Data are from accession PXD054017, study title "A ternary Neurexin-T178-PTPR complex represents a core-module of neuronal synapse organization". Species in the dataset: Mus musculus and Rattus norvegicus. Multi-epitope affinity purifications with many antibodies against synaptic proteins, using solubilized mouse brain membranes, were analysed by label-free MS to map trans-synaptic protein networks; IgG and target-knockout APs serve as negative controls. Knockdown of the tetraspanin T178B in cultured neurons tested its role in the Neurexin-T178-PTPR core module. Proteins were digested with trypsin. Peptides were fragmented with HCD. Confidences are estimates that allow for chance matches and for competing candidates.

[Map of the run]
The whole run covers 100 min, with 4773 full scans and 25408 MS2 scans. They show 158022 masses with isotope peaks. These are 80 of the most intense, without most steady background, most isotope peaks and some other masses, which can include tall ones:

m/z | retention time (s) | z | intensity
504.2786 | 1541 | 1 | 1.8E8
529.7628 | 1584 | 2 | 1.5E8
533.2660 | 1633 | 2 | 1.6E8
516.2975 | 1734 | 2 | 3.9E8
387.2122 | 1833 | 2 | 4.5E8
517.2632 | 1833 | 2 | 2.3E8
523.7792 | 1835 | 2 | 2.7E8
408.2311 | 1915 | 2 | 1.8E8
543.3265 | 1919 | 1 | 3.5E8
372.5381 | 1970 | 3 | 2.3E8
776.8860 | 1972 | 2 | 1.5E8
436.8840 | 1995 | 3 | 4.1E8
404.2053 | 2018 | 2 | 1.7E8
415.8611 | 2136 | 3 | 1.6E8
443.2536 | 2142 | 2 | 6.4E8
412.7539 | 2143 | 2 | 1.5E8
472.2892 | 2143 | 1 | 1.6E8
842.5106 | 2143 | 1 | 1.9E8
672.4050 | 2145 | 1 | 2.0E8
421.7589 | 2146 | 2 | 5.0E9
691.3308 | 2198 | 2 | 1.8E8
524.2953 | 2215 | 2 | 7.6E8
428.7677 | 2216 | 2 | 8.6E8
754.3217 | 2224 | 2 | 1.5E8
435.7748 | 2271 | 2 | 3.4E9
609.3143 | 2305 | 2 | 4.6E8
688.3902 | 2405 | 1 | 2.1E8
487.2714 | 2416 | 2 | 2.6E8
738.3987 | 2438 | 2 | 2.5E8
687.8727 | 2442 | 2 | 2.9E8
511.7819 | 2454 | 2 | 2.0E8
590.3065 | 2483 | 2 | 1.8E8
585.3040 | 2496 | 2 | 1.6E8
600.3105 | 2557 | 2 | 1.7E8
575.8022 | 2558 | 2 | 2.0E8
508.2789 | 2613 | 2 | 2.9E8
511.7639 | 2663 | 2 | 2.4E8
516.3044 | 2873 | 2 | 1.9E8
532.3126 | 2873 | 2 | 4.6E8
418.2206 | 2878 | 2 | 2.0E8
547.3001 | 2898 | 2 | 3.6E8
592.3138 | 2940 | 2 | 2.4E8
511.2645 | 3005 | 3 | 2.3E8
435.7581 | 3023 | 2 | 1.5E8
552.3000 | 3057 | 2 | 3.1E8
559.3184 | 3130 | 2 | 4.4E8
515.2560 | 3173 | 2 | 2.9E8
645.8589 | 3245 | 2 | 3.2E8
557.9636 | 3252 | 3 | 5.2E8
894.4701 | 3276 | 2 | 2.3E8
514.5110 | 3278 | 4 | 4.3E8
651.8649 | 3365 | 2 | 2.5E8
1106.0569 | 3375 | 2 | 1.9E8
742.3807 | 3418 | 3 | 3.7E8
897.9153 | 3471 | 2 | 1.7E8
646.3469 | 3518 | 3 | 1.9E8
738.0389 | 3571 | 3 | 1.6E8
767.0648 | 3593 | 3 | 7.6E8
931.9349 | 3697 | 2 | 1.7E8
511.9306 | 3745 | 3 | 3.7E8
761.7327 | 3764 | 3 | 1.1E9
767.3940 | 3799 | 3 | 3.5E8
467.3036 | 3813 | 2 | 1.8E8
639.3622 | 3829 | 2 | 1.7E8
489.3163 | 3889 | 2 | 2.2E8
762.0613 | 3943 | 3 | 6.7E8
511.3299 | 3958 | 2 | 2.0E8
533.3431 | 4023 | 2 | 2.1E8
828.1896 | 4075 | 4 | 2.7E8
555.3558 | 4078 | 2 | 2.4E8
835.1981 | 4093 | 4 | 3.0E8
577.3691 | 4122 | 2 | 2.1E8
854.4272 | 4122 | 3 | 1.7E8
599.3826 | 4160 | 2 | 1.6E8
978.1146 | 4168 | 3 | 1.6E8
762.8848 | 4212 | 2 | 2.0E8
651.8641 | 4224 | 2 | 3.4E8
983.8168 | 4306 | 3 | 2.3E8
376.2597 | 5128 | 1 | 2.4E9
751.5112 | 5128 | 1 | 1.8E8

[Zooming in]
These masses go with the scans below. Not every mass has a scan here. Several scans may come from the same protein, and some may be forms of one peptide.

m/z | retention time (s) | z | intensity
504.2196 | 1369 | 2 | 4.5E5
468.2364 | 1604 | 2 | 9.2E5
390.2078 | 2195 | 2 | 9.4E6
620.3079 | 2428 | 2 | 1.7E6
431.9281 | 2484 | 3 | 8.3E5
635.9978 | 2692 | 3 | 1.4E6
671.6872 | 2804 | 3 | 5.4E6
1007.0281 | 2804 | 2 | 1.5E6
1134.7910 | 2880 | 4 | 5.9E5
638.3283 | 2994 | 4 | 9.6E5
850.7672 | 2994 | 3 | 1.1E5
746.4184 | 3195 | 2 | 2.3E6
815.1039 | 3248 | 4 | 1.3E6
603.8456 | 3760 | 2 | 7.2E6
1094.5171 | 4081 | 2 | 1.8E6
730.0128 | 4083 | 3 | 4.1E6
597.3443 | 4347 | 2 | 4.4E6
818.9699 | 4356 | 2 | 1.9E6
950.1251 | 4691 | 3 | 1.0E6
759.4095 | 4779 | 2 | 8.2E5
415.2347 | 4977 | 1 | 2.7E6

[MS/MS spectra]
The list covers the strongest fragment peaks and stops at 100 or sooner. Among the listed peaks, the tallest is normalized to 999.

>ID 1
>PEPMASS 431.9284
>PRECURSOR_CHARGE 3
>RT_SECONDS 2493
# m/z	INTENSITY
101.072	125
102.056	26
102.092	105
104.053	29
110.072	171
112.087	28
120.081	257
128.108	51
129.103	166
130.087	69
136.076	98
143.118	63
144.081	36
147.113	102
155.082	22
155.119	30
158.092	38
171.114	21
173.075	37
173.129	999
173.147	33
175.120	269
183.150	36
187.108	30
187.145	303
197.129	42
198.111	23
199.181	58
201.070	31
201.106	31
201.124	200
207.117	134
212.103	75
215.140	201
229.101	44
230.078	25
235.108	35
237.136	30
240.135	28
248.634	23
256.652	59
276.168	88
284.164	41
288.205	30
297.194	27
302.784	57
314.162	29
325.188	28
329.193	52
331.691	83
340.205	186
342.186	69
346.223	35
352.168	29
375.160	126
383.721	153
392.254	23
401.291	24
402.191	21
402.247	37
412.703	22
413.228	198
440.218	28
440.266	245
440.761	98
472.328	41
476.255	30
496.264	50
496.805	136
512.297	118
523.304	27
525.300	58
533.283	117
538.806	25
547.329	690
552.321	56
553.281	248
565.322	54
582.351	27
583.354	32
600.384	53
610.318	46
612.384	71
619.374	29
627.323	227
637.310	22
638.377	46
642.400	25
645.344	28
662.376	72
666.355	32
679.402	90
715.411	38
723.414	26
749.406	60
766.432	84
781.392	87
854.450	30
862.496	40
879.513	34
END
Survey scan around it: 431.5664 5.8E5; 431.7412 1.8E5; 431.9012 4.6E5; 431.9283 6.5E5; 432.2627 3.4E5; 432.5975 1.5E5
Best candidate: TVTLLSPPRPGR, 99%
Source protein: Protocadherin-8 (Pcdh8, D3ZE55, Rattus norvegicus)
Fragment assignments: immonium R-NH3 112.09 | internal PG 155.08 | y1-NH3 158.09 | a2 173.13 | y1 175.12 | internal TL-CO 187.15 | internal TL-H2O 197.13 | b2 201.12 | internal TL 215.14 | b3-H2O 284.16 | y3 329.19 | y6-NH3(2+) 331.69 | y6(2+) 340.21 | y7(2+) 383.72 | y8(2+) 440.27 | y9(2+) 496.81 | b10-NH3(2+) 523.30 | y10(2+) 547.33 | y5-NH3 565.32 | y5 582.35 | y6-NH3 662.38 | y6 679.40 | y7-NH3 749.41 | y7 766.43 | y8-NH3 862.50 | y8 879.51

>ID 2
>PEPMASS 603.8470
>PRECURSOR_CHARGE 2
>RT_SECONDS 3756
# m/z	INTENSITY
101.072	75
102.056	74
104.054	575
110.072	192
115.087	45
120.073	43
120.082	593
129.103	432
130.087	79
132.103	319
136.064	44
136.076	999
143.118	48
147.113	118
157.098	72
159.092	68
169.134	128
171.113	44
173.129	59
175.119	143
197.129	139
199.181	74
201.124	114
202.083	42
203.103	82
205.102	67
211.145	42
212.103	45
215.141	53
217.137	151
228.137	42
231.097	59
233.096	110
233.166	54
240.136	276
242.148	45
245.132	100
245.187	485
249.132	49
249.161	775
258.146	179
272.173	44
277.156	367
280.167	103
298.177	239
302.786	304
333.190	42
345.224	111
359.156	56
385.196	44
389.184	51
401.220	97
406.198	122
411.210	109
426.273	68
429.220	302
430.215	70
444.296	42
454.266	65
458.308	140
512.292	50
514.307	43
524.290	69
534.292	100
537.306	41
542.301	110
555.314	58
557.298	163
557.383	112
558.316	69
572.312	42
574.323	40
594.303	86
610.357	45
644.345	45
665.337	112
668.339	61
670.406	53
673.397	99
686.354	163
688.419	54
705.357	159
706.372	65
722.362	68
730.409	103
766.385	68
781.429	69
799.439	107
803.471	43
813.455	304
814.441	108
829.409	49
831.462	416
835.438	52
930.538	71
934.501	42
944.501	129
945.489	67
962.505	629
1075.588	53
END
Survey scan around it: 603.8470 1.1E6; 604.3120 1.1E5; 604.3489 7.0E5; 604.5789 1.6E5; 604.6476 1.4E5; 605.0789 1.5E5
Best candidate: YLEKPVTMLL, 99%
Source protein: Dihydrolipoyllysine-residue acetyltransferase component of pyruvate dehydrogenase complex, mitochondrial (Dlat, P08461, Rattus norvegicus)
Fragment assignments: immonium E 102.06 | immonium M 104.05 | y1 132.10 | immonium Y 136.08 | internal PV-CO 169.13 | internal VT-CO 173.13 | internal PV 197.13 | internal VT 201.12 | internal TM-CO 205.10 | internal ML-CO 217.14 | internal TM 233.10 | internal EK-H2O 240.14 | internal ML 245.13 | y2 245.19 | a2 249.16 | internal EK 258.15 | b2 277.16 | internal PVT-H2O 280.17 | internal PVT 298.18 | b3 406.20 | internal KPVT 426.27 | internal PVTM 429.22 | internal EKPV 454.27 | b4 534.29 | internal PVTML 542.30 | y6 673.40 | b6 730.41 | a7 803.47 | b7-H2O 813.46 | b7-NH3 814.44 | b7 831.46 | y8 930.54 | b8-H2O 944.50 | b8-NH3 945.49 | b8 962.51 | b9 1075.59
Probably co-isolated: AKLDENSAFLQFNWK, 3+, precursor 604.31. Ions: y1 147.11 | b5 557.30 | y4 594.30 | y5 722.36 | b8 829.41

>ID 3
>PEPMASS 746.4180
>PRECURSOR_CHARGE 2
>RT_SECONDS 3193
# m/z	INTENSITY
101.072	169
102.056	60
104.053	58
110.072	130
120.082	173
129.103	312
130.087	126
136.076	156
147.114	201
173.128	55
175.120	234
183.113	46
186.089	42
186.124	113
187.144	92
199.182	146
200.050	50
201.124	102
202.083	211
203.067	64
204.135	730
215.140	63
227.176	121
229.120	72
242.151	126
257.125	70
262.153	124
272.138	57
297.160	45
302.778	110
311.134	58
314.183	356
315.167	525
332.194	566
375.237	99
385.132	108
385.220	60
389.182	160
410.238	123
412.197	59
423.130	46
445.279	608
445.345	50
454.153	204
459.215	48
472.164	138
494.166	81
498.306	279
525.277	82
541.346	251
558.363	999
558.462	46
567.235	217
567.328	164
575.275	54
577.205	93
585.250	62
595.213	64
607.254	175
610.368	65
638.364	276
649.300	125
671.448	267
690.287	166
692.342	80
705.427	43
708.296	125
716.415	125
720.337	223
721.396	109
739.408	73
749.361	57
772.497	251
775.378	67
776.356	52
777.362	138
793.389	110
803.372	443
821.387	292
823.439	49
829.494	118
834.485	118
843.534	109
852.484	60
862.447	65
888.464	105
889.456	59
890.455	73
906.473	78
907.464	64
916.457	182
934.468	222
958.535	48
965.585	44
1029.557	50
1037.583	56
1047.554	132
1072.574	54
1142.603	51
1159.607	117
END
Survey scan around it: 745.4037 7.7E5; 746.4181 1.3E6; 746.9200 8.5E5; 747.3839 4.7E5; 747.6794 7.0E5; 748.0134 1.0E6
Best candidate: ILDRC[+47.9847]ATILLQGK, 90%
Source protein: Sodium/potassium-transporting ATPase subunit alpha-3 (Atp1a3, Q6PIC6, Mus musculus)
Fragment assignments: immonium Q 101.07 | y1-H2O 129.10 | y1-NH3 130.09 | y1 147.11 | internal QG 186.09 | y2-H2O 186.12 | internal TI-CO 187.14 | a2 199.18 | internal LD-CO 201.12 | y2 204.14 | internal TI 215.14 | b2 227.18 | internal LD 229.12 | internal LQ 242.15 | internal DR 272.14 | y3-H2O 314.18 | y3-NH3 315.17 | y3 332.19 | internal LDR 385.22 | internal DRC[+47.9847] 423.13 | y4 445.28 | internal DRC[+47.9847]A 494.17 | b4 498.31 | y5 558.36 | b5 649.30 | y6 671.45 | a6 692.34 | b6 720.34 | y7 772.50 | a7 793.39 | b7-H2O 803.37 | b7 821.39 | y8 843.53 | a8 906.47 | b8-H2O 916.46 | b8 934.47 | b9 1047.55

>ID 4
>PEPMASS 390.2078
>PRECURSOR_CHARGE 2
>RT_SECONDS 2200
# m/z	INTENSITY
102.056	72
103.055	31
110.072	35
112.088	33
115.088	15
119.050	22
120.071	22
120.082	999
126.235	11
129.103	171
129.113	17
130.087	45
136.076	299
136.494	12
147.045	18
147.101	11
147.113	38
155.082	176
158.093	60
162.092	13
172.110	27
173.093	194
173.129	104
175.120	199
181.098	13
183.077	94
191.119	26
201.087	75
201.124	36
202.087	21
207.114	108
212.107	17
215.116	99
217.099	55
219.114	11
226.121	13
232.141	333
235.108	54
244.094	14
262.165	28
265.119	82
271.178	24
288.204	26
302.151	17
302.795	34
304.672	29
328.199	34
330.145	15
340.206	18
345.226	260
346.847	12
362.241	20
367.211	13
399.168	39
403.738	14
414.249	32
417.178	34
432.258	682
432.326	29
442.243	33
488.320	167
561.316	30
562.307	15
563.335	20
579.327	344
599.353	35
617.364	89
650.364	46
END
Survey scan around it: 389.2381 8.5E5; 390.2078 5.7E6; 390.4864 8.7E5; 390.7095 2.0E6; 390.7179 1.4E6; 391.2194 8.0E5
Best candidate: EAFSIGR, 99%
Source protein: Protocadherin-8 (Pcdh8, D3ZE55, Rattus norvegicus)
Fragment assignments: a1 102.06 | immonium R-NH3 112.09 | immonium F 120.08 | immonium R 129.11 | y1-NH3 158.09 | a2 173.09 | internal SI-CO 173.13 | y1 175.12 | b2-H2O 183.08 | internal AF-CO 191.12 | b2 201.09 | internal SI 201.12 | internal FS-CO 207.11 | y2-NH3 215.12 | internal FS-H2O 217.10 | internal AF 219.11 | y2 232.14 | internal FS 235.11 | y3-NH3 328.20 | b3-H2O 330.15 | y3 345.23 | y4-H2O 414.25 | b4-H2O 417.18 | y4 432.26 | y5-H2O 561.32 | y5 579.33 | y6 650.36

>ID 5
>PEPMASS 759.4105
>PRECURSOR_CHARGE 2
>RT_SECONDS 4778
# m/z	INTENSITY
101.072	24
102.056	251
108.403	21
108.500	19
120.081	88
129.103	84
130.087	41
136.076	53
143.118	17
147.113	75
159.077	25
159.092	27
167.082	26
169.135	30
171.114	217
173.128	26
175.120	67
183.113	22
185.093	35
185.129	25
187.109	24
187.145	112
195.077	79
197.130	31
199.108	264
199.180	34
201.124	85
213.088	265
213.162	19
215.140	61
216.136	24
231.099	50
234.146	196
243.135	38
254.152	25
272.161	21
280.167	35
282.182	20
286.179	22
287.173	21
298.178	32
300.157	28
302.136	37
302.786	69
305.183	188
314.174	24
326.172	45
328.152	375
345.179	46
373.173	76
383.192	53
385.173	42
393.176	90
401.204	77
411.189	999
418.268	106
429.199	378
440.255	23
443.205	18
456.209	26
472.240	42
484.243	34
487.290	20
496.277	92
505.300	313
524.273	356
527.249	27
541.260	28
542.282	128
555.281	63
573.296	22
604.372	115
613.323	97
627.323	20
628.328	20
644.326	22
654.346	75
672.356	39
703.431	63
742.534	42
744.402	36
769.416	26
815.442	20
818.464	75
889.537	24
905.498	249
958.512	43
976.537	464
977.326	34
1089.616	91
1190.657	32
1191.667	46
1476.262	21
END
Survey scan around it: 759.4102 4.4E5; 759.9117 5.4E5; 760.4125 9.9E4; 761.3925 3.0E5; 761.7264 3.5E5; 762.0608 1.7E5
Best candidate: [+27.9949]-GLETIASDVVSLASK, 90%
Source protein: Dihydrolipoyllysine-residue acetyltransferase component of pyruvate dehydrogenase complex, mitochondrial (Dlat, P08461, Rattus norvegicus)
Fragment assignments: immonium E 102.06 | y1-H2O 129.10 | y1-NH3 130.09 | y1 147.11 | internal AS 159.08 | a2 171.11 | internal SL-CO 173.13 | internal SL-H2O 183.11 | internal IA 185.13 | internal VS 187.11 | internal TI-CO 187.15 | internal TI-H2O 197.13 | b2 199.11 | internal SL 201.12 | internal ET-H2O 213.09 | internal TI 215.14 | y2-H2O 216.14 | internal ET 231.10 | y2 234.15 | internal LE 243.14 | internal IAS-H2O 254.15 | internal IAS 272.16 | internal TIA 286.18 | y3-H2O 287.17 | a3 300.16 | internal SDV 302.14 | y3 305.18 | internal DVV 314.17 | b3 328.15 | internal ASDV 373.17 | a4 401.20 | b4-H2O 411.19 | y4 418.27 | b4 429.20 | y5-H2O 487.29 | y5 505.30 | b5-H2O 524.27 | b5 542.28 | y6 604.37 | b6 613.32 | y7 703.43 | y8 818.46 | y9 905.50 | y10 976.54 | y11 1089.62 | y12 1190.66 | y12 isotope 1191.67

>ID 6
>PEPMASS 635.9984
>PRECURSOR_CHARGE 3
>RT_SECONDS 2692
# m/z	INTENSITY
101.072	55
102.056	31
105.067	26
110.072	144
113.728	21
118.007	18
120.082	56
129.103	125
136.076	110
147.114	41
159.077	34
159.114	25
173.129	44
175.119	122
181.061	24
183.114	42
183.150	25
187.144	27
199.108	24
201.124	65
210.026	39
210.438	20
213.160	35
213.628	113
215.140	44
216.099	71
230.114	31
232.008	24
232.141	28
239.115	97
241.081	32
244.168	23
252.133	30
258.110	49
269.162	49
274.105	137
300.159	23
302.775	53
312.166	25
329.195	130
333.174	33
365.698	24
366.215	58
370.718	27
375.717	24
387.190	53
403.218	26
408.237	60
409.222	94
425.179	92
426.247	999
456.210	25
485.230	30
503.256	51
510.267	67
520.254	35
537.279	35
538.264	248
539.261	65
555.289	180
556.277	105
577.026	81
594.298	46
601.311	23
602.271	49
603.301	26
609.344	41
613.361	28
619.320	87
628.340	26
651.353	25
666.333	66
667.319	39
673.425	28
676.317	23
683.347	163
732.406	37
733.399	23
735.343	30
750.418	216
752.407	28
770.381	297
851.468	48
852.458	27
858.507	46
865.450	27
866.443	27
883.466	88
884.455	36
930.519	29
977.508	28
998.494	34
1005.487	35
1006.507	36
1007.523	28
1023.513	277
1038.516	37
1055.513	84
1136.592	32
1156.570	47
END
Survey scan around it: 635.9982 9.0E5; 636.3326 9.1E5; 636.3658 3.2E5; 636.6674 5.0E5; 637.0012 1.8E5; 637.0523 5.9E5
Best candidate: HTGEIVLTGDLSQEPPGR, 99%
Source protein: Protocadherin-8 (Pcdh8, D3ZE55, Rattus norvegicus)
Fragment assignments: immonium Q 101.07 | immonium E 102.06 | immonium H 110.07 | internal TG 159.08 | internal LS-CO 173.13 | y1 175.12 | internal LS-H2O 183.11 | internal LT-CO 187.14 | internal LS 201.12 | internal IV 213.16 | y4(2+) 213.63 | internal LT 215.14 | internal SQ 216.10 | internal QE-CO 230.11 | y2 232.14 | b2 239.12 | internal PPG 252.13 | internal QE 258.11 | internal TGD 274.11 | internal GEI 300.16 | y3-NH3 312.17 | y3 329.20 | y6-H2O(2+) 333.17 | internal LTGD 387.19 | y4-H2O 408.24 | y4-NH3 409.22 | b4 425.18 | y4 426.25 | b10-H2O(2+) 503.26 | a5 510.27 | b5-H2O 520.25 | y5-H2O 537.28 | b5 538.26 | y5 555.29 | b6-H2O 619.32 | y6 683.35 | b7-H2O 732.41 | b7 750.42 | y7 770.38 | b8 851.47 | y8-H2O 865.45 | y8 883.47 | y9 998.49 | b10 1023.51 | y10 1055.51 | b11 1136.59 | y11 1156.57

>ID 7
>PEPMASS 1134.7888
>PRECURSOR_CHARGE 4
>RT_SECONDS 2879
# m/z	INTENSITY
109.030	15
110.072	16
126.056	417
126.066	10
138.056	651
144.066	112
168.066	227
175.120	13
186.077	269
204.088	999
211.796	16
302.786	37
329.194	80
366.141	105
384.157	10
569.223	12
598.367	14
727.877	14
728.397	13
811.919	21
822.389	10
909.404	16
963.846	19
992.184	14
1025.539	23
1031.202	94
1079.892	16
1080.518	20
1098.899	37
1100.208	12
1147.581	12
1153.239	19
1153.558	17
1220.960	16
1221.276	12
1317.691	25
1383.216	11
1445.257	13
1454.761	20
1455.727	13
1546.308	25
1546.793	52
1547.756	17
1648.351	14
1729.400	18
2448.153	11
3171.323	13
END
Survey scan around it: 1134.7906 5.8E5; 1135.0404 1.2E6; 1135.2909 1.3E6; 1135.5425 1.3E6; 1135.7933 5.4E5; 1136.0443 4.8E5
Best candidate: VLDQNDHSPVLVHPAPAN[+1647.6132]GSLEVAVPGR, 90%
Source protein: Protocadherin-8 (Pcdh8, D3ZE55, Rattus norvegicus)
Fragment assignments: immonium H 110.07 | HexNAc fragment oxonium 138.06 | HexNAc fragment oxonium 144.07 | HexNAc-2H2O oxonium 168.07 | y1 175.12 | HexNAc-H2O oxonium 186.08 | HexNAc oxonium 204.09 | y3 329.19 | HexHexNAc oxonium 366.14 | y6 598.37 | b13(2+) 727.88 | b15(2+) 811.92 | b7 822.39 | b8 909.40 | y21-NH3(2+) 1025.54 | Y1(3+) 1031.20 | Y1+Fuc(3+) 1079.89 | Y2(3+) 1098.90 | Y2+Fuc(3+) 1147.58 | b12 1317.69 | b13 1454.76 | Y1(2+) 1546.31

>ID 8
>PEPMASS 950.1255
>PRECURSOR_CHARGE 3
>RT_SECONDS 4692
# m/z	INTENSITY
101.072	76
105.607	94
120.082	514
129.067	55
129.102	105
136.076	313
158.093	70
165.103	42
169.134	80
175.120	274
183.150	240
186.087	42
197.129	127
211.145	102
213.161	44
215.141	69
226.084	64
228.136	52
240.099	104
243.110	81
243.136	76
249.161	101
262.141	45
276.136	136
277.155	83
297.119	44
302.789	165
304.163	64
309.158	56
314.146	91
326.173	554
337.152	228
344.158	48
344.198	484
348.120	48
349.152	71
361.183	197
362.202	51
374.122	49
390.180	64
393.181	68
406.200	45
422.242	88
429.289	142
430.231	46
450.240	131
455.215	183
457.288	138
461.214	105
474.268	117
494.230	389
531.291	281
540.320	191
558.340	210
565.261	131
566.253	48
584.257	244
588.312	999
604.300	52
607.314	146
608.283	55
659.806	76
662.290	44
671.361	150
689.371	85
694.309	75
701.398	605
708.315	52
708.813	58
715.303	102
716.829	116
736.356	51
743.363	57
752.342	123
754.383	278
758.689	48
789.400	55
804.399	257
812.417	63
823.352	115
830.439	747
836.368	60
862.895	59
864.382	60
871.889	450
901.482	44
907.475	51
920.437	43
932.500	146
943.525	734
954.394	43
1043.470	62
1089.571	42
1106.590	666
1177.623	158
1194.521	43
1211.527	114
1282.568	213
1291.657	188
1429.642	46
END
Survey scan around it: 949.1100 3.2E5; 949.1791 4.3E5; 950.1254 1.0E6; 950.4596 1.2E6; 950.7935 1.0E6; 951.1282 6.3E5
Best candidate: [-18.0106]-EQPLDEEMKEAFQNAYLELGGLGER, 40%
Source protein: Sodium/potassium-transporting ATPase subunit alpha-3 (Atp1a3, Q6PIC6, Mus musculus), if the peptide is right
Fragment assignments: immonium Q 101.07 | immonium F 120.08 | immonium Y 136.08 | y1-NH3 158.09 | y1 175.12 | internal PL-CO 183.15 | internal NA 186.09 | internal PL 211.15 | internal LE-CO 215.14 | internal LGG 228.14 | b2 240.10 | internal QN 243.11 | internal LE 243.14 | internal YL-CO 249.16 | internal FQ 276.14 | internal YL 277.16 | y2 304.16 | a3 309.16 | internal QNA 314.15 | internal PLD 326.17 | b3 337.15 | y3-NH3 344.16 | internal NAY 349.15 | y3 361.18 | internal DEE 374.12 | internal FQN 390.18 | internal YLE 406.20 | a4 422.24 | b4 450.24 | internal PLDE 455.22 | internal AFQN 461.21 | y4 474.27 | y5 531.29 | b5 565.26 | internal PLDEE 584.26 | y6 588.31 | b6 694.31 | y7 701.40 | internal PLDEEM 715.30 | b7 823.35 | y8 830.44 | b14(2+) 836.37 | b15-H2O(2+) 862.90 | b15(2+) 871.89 | y9 943.53 | b8 954.39 | y10-NH3 1089.57 | y10 1106.59 | y11 1177.62 | b10 1211.53 | b11 1282.57 | y12 1291.66 | b12 1429.64

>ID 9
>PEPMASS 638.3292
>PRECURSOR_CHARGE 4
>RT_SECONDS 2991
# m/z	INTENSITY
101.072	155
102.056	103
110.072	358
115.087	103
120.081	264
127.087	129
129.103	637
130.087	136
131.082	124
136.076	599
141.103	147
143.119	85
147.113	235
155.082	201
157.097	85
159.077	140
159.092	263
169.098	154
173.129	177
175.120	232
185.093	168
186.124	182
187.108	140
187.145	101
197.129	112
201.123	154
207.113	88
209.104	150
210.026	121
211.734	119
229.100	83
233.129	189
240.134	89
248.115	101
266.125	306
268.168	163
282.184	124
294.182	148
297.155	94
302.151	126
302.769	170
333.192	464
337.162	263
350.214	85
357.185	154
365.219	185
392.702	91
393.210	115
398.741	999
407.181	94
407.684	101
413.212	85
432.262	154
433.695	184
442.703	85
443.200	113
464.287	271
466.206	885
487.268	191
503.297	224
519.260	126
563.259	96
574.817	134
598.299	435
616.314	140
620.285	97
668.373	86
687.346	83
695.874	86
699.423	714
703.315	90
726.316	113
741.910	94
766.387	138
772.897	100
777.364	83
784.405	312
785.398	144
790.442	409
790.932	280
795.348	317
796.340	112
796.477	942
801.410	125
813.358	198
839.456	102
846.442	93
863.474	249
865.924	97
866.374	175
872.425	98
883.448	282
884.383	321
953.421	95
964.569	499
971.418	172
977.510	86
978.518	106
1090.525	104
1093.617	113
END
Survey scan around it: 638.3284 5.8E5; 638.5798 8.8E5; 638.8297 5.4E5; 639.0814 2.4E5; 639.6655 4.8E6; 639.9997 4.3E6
Best candidate: GAHAEPYSASPGFGKEPAPPVAVWK, 99%
Source protein: Protocadherin-8 (Pcdh8, D3ZE55, Rattus norvegicus)
Fragment assignments: a2 101.07 | immonium E 102.06 | immonium H 110.07 | immonium F 120.08 | internal PG-CO 127.09 | y1-H2O 129.10 | y1-NH3 130.09 | internal SA-CO 131.08 | immonium Y 136.08 | internal PA-CO 141.10 | y1 147.11 | internal PG 155.08 | internal SP-CO 157.10 | internal SA 159.08 | immonium W 159.09 | internal PA 169.10 | internal SP 185.09 | internal GK 186.12 | internal PV 197.13 | internal AH 209.10 | b3-H2O 248.12 | b3 266.13 | internal PVA 268.17 | internal PPV 294.18 | internal PGF 302.15 | y2 333.19 | b4 337.16 | y6(2+) 350.21 | internal APPV 365.22 | y7(2+) 398.74 | b8(2+) 407.18 | y3 432.26 | b9-H2O(2+) 433.70 | b9(2+) 442.70 | internal PPVAV 464.29 | b5 466.21 | internal PGFGK 487.27 | y4 503.30 | b6 563.26 | internal PGFGKE 616.31 | y6 699.42 | b7 726.32 | y14(2+) 741.91 | y15(2+) 790.44 | b8-H2O 795.35 | y7 796.48 | b8 813.36 | b9-H2O 866.37 | b9 884.38 | b10-H2O 953.42 | y9 964.57 | b10 971.42 | y10 1093.62

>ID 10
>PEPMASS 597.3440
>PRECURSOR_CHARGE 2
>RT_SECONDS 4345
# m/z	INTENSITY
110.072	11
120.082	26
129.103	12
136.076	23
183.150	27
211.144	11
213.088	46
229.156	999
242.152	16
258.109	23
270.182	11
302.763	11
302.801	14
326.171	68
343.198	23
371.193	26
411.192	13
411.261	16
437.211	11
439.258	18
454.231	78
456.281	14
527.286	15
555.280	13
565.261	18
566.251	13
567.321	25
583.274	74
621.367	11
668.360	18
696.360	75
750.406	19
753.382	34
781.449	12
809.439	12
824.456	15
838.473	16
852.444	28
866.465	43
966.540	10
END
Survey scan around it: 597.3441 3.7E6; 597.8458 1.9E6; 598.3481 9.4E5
Best candidate: LPDLQEIGVPL, 99%
Source protein: Protocadherin-8 (Pcdh8, D3ZE55, Rattus norvegicus)
Fragment assignments: a2 183.15 | b2 211.14 | internal PD 213.09 | y2 229.16 | internal LQ 242.15 | internal QE 258.11 | internal IGV 270.18 | b3 326.17 | internal LQE 371.19 | a4 411.26 | b4 439.26 | internal PDLQ 454.23 | b5 567.32 | internal PDLQE 583.27 | a6 668.36 | b6 696.36 | a7 781.45 | b7 809.44 | a8 838.47 | b8 866.47

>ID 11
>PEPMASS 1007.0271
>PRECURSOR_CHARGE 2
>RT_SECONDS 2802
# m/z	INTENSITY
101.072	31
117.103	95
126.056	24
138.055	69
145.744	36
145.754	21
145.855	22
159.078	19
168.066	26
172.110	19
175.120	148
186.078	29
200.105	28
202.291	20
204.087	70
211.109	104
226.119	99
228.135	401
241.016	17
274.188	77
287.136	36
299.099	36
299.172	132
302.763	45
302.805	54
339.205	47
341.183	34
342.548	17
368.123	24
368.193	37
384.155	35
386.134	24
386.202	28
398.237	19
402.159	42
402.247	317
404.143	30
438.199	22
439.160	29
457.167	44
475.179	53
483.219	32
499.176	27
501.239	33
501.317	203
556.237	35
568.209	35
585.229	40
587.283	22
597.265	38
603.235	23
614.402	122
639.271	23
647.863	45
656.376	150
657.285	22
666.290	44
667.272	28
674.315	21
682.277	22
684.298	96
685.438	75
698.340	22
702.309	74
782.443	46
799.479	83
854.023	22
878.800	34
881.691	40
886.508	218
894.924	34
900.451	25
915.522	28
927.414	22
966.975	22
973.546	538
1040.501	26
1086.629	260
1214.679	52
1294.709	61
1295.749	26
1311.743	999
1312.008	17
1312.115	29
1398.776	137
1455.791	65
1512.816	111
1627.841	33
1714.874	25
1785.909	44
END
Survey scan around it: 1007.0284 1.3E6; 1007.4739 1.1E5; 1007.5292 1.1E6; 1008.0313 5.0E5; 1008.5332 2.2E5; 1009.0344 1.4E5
Best candidate: VQASDGGSPQLSSNALVQVR, 99%
Source protein: Protocadherin-8 (Pcdh8, D3ZE55, Rattus norvegicus)
Fragment assignments: immonium Q 101.07 | internal AS 159.08 | internal QA-CO 172.11 | y1 175.12 | internal QA 200.11 | b2-NH3 211.11 | internal PQ 226.12 | b2 228.14 | y2 274.19 | internal QAS 287.14 | b3 299.17 | internal PQL 339.21 | b4-H2O 368.19 | b4 386.20 | y3 402.25 | b5-H2O 483.22 | b5 501.24 | y4 501.32 | b7-H2O 597.27 | y5 614.40 | y12-NH3(2+) 647.86 | y12(2+) 656.38 | a8 674.32 | b8-H2O 684.30 | y6 685.44 | b8 702.31 | y7-NH3 782.44 | y7 799.48 | y8 886.51 | b10 927.41 | y9 973.55 | b11 1040.50 | y10 1086.63 | y11 1214.68 | y12-NH3 1294.71 | y12 1311.74 | y13 1398.78 | y14 1455.79 | y15 1512.82 | y16 1627.84 | y17 1714.87 | y18 1785.91

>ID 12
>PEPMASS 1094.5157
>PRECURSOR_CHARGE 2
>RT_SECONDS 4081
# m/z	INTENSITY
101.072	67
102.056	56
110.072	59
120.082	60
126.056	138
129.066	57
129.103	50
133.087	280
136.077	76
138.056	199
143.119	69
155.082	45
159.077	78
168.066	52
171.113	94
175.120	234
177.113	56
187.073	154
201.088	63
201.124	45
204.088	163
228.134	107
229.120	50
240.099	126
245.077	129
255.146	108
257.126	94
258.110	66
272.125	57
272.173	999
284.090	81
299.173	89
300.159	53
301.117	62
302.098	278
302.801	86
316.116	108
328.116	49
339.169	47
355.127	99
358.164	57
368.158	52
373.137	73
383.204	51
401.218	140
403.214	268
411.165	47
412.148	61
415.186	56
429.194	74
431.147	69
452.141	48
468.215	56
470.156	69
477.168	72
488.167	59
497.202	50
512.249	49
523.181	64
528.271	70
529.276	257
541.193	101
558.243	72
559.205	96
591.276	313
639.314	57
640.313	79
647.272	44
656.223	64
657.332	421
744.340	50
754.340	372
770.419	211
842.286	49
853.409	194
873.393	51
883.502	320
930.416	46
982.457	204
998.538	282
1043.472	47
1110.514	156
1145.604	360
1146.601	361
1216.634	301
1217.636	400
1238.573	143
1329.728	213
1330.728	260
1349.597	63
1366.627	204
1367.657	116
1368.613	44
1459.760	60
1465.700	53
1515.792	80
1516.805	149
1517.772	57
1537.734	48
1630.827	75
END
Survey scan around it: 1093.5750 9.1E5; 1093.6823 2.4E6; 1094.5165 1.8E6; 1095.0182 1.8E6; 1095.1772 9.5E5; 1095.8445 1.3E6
Best candidate: DADEGANGELAFDLLQQEPR, 99%
Source protein: Protocadherin-8 (Pcdh8, D3ZE55, Rattus norvegicus)
Fragment assignments: immonium Q 101.07 | immonium E 102.06 | immonium F 120.08 | internal GA 129.07 | a2 159.08 | y1 175.12 | b2 187.07 | internal DL-CO 201.12 | internal DL 229.12 | internal QE-H2O 240.10 | internal DE 245.08 | y2-NH3 255.15 | internal QQ 257.13 | internal QE 258.11 | y2 272.17 | b3-H2O 284.09 | internal GEL 300.16 | internal NGE 301.12 | b3 302.10 | internal ADE 316.12 | internal ADEG 373.14 | y3-H2O 383.20 | y3 401.22 | b4 431.15 | b5-H2O 470.16 | b5 488.17 | y4-NH3 512.25 | y4 529.28 | b6-H2O 541.19 | b6 559.21 | y5-NH3 640.31 | b7-NH3 656.22 | y5 657.33 | y6 770.42 | b9-NH3 842.29 | y7 883.50 | y8 998.54 | y9 1145.60 | y9 isotope 1146.60 | y10 1216.63 | y10 isotope 1217.64 | y11 1329.73 | y11 isotope 1330.73 | y13 1515.79

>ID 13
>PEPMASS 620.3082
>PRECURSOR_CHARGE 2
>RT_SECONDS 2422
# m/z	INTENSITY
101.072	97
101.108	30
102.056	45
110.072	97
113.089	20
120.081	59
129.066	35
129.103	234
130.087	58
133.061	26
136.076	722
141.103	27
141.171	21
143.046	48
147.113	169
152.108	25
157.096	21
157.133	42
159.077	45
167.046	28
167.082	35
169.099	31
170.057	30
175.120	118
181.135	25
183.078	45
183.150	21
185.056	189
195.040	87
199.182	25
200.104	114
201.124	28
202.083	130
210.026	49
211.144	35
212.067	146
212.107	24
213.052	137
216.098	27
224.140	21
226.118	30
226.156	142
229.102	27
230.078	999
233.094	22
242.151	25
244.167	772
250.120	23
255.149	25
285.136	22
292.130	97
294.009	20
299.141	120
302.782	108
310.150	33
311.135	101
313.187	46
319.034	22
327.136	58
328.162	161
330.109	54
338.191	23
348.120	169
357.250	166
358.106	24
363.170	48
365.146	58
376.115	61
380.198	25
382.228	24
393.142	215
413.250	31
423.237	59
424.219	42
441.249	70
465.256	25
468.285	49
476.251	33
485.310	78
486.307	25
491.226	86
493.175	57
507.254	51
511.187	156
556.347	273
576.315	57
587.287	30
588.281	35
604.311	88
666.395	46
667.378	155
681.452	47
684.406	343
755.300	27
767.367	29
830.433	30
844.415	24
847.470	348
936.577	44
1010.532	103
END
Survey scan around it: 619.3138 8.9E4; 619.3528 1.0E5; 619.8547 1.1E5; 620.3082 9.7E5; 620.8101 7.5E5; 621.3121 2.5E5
Best candidate: DNYYQAQLPK, 99%
Source protein: Protocadherin-8 (Pcdh8, D3ZE55, Rattus norvegicus)
Fragment assignments: immonium Q 101.07 | immonium K 101.11 | y1-H2O 129.10 | y1-NH3 130.09 | immonium Y 136.08 | y1 147.11 | internal LP-CO 183.15 | internal QA 200.10 | a2 202.08 | internal LP 211.14 | b2-H2O 212.07 | b2-NH3 213.05 | y2-H2O 226.16 | b2 230.08 | internal QL 242.15 | y2 244.17 | internal YQ 292.13 | internal YY-CO 299.14 | internal AQL 313.19 | internal YY 327.14 | internal QAQ 328.16 | y3 357.25 | internal YQA 363.17 | a3 365.15 | b3-NH3 376.12 | b3 393.14 | internal QAQL 441.25 | y4-NH3 468.29 | y4 485.31 | internal YQAQ 491.23 | y5 556.35 | y6-NH3 667.38 | y6 684.41 | b6 755.30 | y7 847.47 | y8 1010.53

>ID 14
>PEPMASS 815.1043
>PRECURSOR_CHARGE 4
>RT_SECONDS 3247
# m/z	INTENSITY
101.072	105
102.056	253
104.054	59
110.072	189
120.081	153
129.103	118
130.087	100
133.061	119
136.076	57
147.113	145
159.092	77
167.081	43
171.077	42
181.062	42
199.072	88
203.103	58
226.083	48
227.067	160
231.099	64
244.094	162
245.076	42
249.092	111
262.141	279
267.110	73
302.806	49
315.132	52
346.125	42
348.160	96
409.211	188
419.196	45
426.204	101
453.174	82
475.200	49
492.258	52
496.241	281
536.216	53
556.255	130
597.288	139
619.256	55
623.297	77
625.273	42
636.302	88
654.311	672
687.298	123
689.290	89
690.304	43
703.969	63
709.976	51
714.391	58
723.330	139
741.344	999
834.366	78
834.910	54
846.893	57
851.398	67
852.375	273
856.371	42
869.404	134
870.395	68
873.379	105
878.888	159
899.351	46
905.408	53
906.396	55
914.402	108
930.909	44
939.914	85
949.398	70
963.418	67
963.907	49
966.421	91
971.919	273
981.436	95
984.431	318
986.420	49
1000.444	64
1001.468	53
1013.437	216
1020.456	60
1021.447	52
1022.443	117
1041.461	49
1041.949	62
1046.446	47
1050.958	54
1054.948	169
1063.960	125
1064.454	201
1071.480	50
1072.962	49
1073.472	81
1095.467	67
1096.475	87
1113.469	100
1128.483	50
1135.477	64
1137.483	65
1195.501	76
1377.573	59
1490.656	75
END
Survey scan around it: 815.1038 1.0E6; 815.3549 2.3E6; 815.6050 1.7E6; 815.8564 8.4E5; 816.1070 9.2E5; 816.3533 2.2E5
Best candidate: M[+15.9949]TVAHMWFDNQIHEADTTEDQSGTSFDK, 99%
Source protein: Sodium/potassium-transporting ATPase subunit alpha-3 (Atp1a3, Q6PIC6, Mus musculus)
Fragment assignments: immonium Q 101.07 | immonium E 102.06 | immonium M 104.05 | immonium H 110.07 | immonium F 120.08 | y1-H2O 129.10 | y1-NH3 130.09 | y1 147.11 | immonium W 159.09 | internal TT 203.10 | internal ED-H2O 227.07 | internal TE 231.10 | internal DQ 244.09 | internal ED 245.08 | b2 249.09 | y2 262.14 | internal HE 267.11 | internal TED 346.13 | b3 348.16 | y3 409.21 | b4 419.20 | y8-H2O(2+) 426.20 | internal HEAD 453.17 | b5-CH4SO 492.26 | y4 496.24 | b5 556.26 | y5 597.29 | b6-CH4SO 623.30 | y6-H2O 636.30 | y6 654.31 | b6 687.30 | b11(2+) 689.29 | y7-H2O 723.33 | y7 741.34 | y8-H2O 851.40 | y8-NH3 852.38 | y8 869.40 | b7 873.38 | b14(2+) 878.89 | b15-H2O(2+) 905.41 | b15(2+) 914.40 | y9-H2O 966.42 | b16(2+) 971.92 | y9 984.43 | b17-H2O(2+) 1013.44 | b8 1020.46 | b17(2+) 1022.44 | b18-H2O(2+) 1063.96 | b18-NH3(2+) 1064.45 | b9-CH4SO 1071.48 | b18(2+) 1072.96 | b18(2+) isotope 1073.47 | y10-H2O 1095.47 | y10-H2O isotope 1096.48 | y10 1113.47 | b19-H2O(2+) 1128.48 | b9 1135.48 | b19(2+) 1137.48 | b11 1377.57 | b12 1490.66

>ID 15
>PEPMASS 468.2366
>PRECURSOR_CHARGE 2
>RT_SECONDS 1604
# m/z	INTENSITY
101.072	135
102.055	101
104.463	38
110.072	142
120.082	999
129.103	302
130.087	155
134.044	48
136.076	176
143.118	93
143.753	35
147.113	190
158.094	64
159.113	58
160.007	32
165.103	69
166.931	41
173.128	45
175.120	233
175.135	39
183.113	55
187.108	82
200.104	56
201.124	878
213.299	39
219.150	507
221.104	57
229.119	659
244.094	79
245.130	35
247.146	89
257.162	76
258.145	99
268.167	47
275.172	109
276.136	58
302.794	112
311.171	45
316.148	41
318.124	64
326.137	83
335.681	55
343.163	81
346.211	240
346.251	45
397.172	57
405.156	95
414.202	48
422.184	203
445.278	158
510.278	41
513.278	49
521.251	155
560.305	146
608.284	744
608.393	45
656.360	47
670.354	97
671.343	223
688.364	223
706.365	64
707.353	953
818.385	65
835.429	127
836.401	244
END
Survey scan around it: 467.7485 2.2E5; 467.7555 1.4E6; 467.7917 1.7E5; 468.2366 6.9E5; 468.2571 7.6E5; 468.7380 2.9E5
Best candidate: VEVSVSC[+57.0215]R, 99%
Source protein: Copine-8 (Cpne8, Q9DC53, Mus musculus)
Fragment assignments: immonium E 102.06 | y1-NH3 158.09 | internal VS-CO 159.11 | y1 175.12 | internal VS 187.11 | a2 201.12 | b2 229.12 | y2-NH3 318.12 | y3-NH3 405.16 | y3 422.18 | y4 521.25 | y5 608.28 | y6 707.35 | y7-H2O 818.39 | y7 836.40
Probably co-isolated: VFQDVAQK, 2+, precursor 467.76. Ions: y1 147.11 | b2 247.15 | y2 275.17 | y3 346.21 | y4 445.28 | y5 560.31 | y6 688.36 | y7 835.43

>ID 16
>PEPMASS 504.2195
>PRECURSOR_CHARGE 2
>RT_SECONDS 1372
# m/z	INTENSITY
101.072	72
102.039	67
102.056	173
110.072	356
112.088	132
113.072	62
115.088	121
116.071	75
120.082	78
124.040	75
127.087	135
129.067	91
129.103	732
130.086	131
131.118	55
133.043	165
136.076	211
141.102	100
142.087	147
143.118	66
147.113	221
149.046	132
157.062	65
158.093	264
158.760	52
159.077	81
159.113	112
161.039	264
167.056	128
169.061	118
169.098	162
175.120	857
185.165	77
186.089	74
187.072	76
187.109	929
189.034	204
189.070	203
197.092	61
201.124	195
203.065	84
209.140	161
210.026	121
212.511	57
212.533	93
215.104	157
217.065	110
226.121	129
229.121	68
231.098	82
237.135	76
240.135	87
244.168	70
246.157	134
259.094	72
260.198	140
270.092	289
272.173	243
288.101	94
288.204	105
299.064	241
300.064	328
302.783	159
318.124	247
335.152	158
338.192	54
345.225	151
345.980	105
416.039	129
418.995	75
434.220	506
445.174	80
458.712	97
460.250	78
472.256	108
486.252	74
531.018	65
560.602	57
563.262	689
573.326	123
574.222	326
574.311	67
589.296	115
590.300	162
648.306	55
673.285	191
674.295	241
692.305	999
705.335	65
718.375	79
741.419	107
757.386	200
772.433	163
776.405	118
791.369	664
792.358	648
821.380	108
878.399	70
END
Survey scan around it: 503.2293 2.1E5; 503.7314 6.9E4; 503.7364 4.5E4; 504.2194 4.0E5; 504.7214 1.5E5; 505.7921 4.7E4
Best candidate: M[+15.9949]S[-18.0106]VEEVC[+57.0215]R, 90%
Source protein: Sodium/potassium-transporting ATPase subunit alpha-3 (Atp1a3, Q6PIC6, Mus musculus)
Fragment assignments: immonium E 102.06 | immonium R-NH3 112.09 | immonium C(cam) 133.04 | y1-NH3 158.09 | y1 175.12 | a2 189.07 | b2 217.07 | y2-NH3 318.12 | y2 335.15 | y3 434.22 | b4 445.17 | y4 563.26 | b5 574.22 | b6 673.29 | y5-H2O 674.30 | y5 692.31 | y6 791.37

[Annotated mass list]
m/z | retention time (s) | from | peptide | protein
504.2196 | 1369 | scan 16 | M[+15.9949]S[-18.0106]VEEVC[+57.0215]R | Atp1a3
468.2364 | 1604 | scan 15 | VEVSVSC[+57.0215]R | Cpne8
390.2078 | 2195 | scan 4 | EAFSIGR | Pcdh8
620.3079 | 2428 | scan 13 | DNYYQAQLPK | Pcdh8
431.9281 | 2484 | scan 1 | TVTLLSPPRPGR | Pcdh8
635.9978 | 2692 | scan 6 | HTGEIVLTGDLSQEPPGR | Pcdh8
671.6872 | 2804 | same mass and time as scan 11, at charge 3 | VQASDGGSPQLSSNALVQVR | Pcdh8
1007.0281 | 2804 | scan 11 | VQASDGGSPQLSSNALVQVR | Pcdh8
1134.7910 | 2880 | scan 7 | VLDQNDHSPVLVHPAPAN[+1647.6132]GSLEVAVPGR | Pcdh8
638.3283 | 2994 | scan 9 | GAHAEPYSASPGFGKEPAPPVAVWK | Pcdh8
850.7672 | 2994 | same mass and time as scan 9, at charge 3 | GAHAEPYSASPGFGKEPAPPVAVWK | Pcdh8
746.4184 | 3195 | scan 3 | ILDRC[+47.9847]ATILLQGK | Atp1a3
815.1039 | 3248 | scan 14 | M[+15.9949]TVAHMWFDNQIHEADTTEDQSGTSFDK | Atp1a3
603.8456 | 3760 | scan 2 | YLEKPVTMLL | Dlat
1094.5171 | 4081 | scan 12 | DADEGANGELAFDLLQQEPR | Pcdh8
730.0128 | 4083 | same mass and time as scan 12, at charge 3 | DADEGANGELAFDLLQQEPR | Pcdh8
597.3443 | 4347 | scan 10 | LPDLQEIGVPL | Pcdh8
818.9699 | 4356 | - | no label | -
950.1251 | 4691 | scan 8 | [-18.0106]-EQPLDEEMKEAFQNAYLELGGLGER (only a guess) | Atp1a3, if the peptide is right
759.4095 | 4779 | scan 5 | [+27.9949]-GLETIASDVVSLASK | Dlat
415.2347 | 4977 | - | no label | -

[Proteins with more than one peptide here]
- Scans 1, 4, 6, 7, 9, 10, 11, 12 and 13: 9 peptides of Protocadherin-8 (Pcdh8, D3ZE55, Rattus norvegicus). These scans cover residues 579-626, 640-684, 871-895, 999-1008 and 1027-1049 of its 1069 residues.
- Scans 2 and 5: 2 peptides of Dihydrolipoyllysine-residue acetyltransferase component of pyruvate dehydrogenase complex, mitochondrial (Dlat, P08461, Rattus norvegicus). These scans cover residues 518-532 and 623-632 of its 632 residues.
- Scans 3, 14 and 16: 3 peptides of Sodium/potassium-transporting ATPase subunit alpha-3 (Atp1a3, Q6PIC6, Mus musculus). These scans cover residues 36-43, 376-403 and 504-516 of its 1013 residues. Scan 8 may belong here too.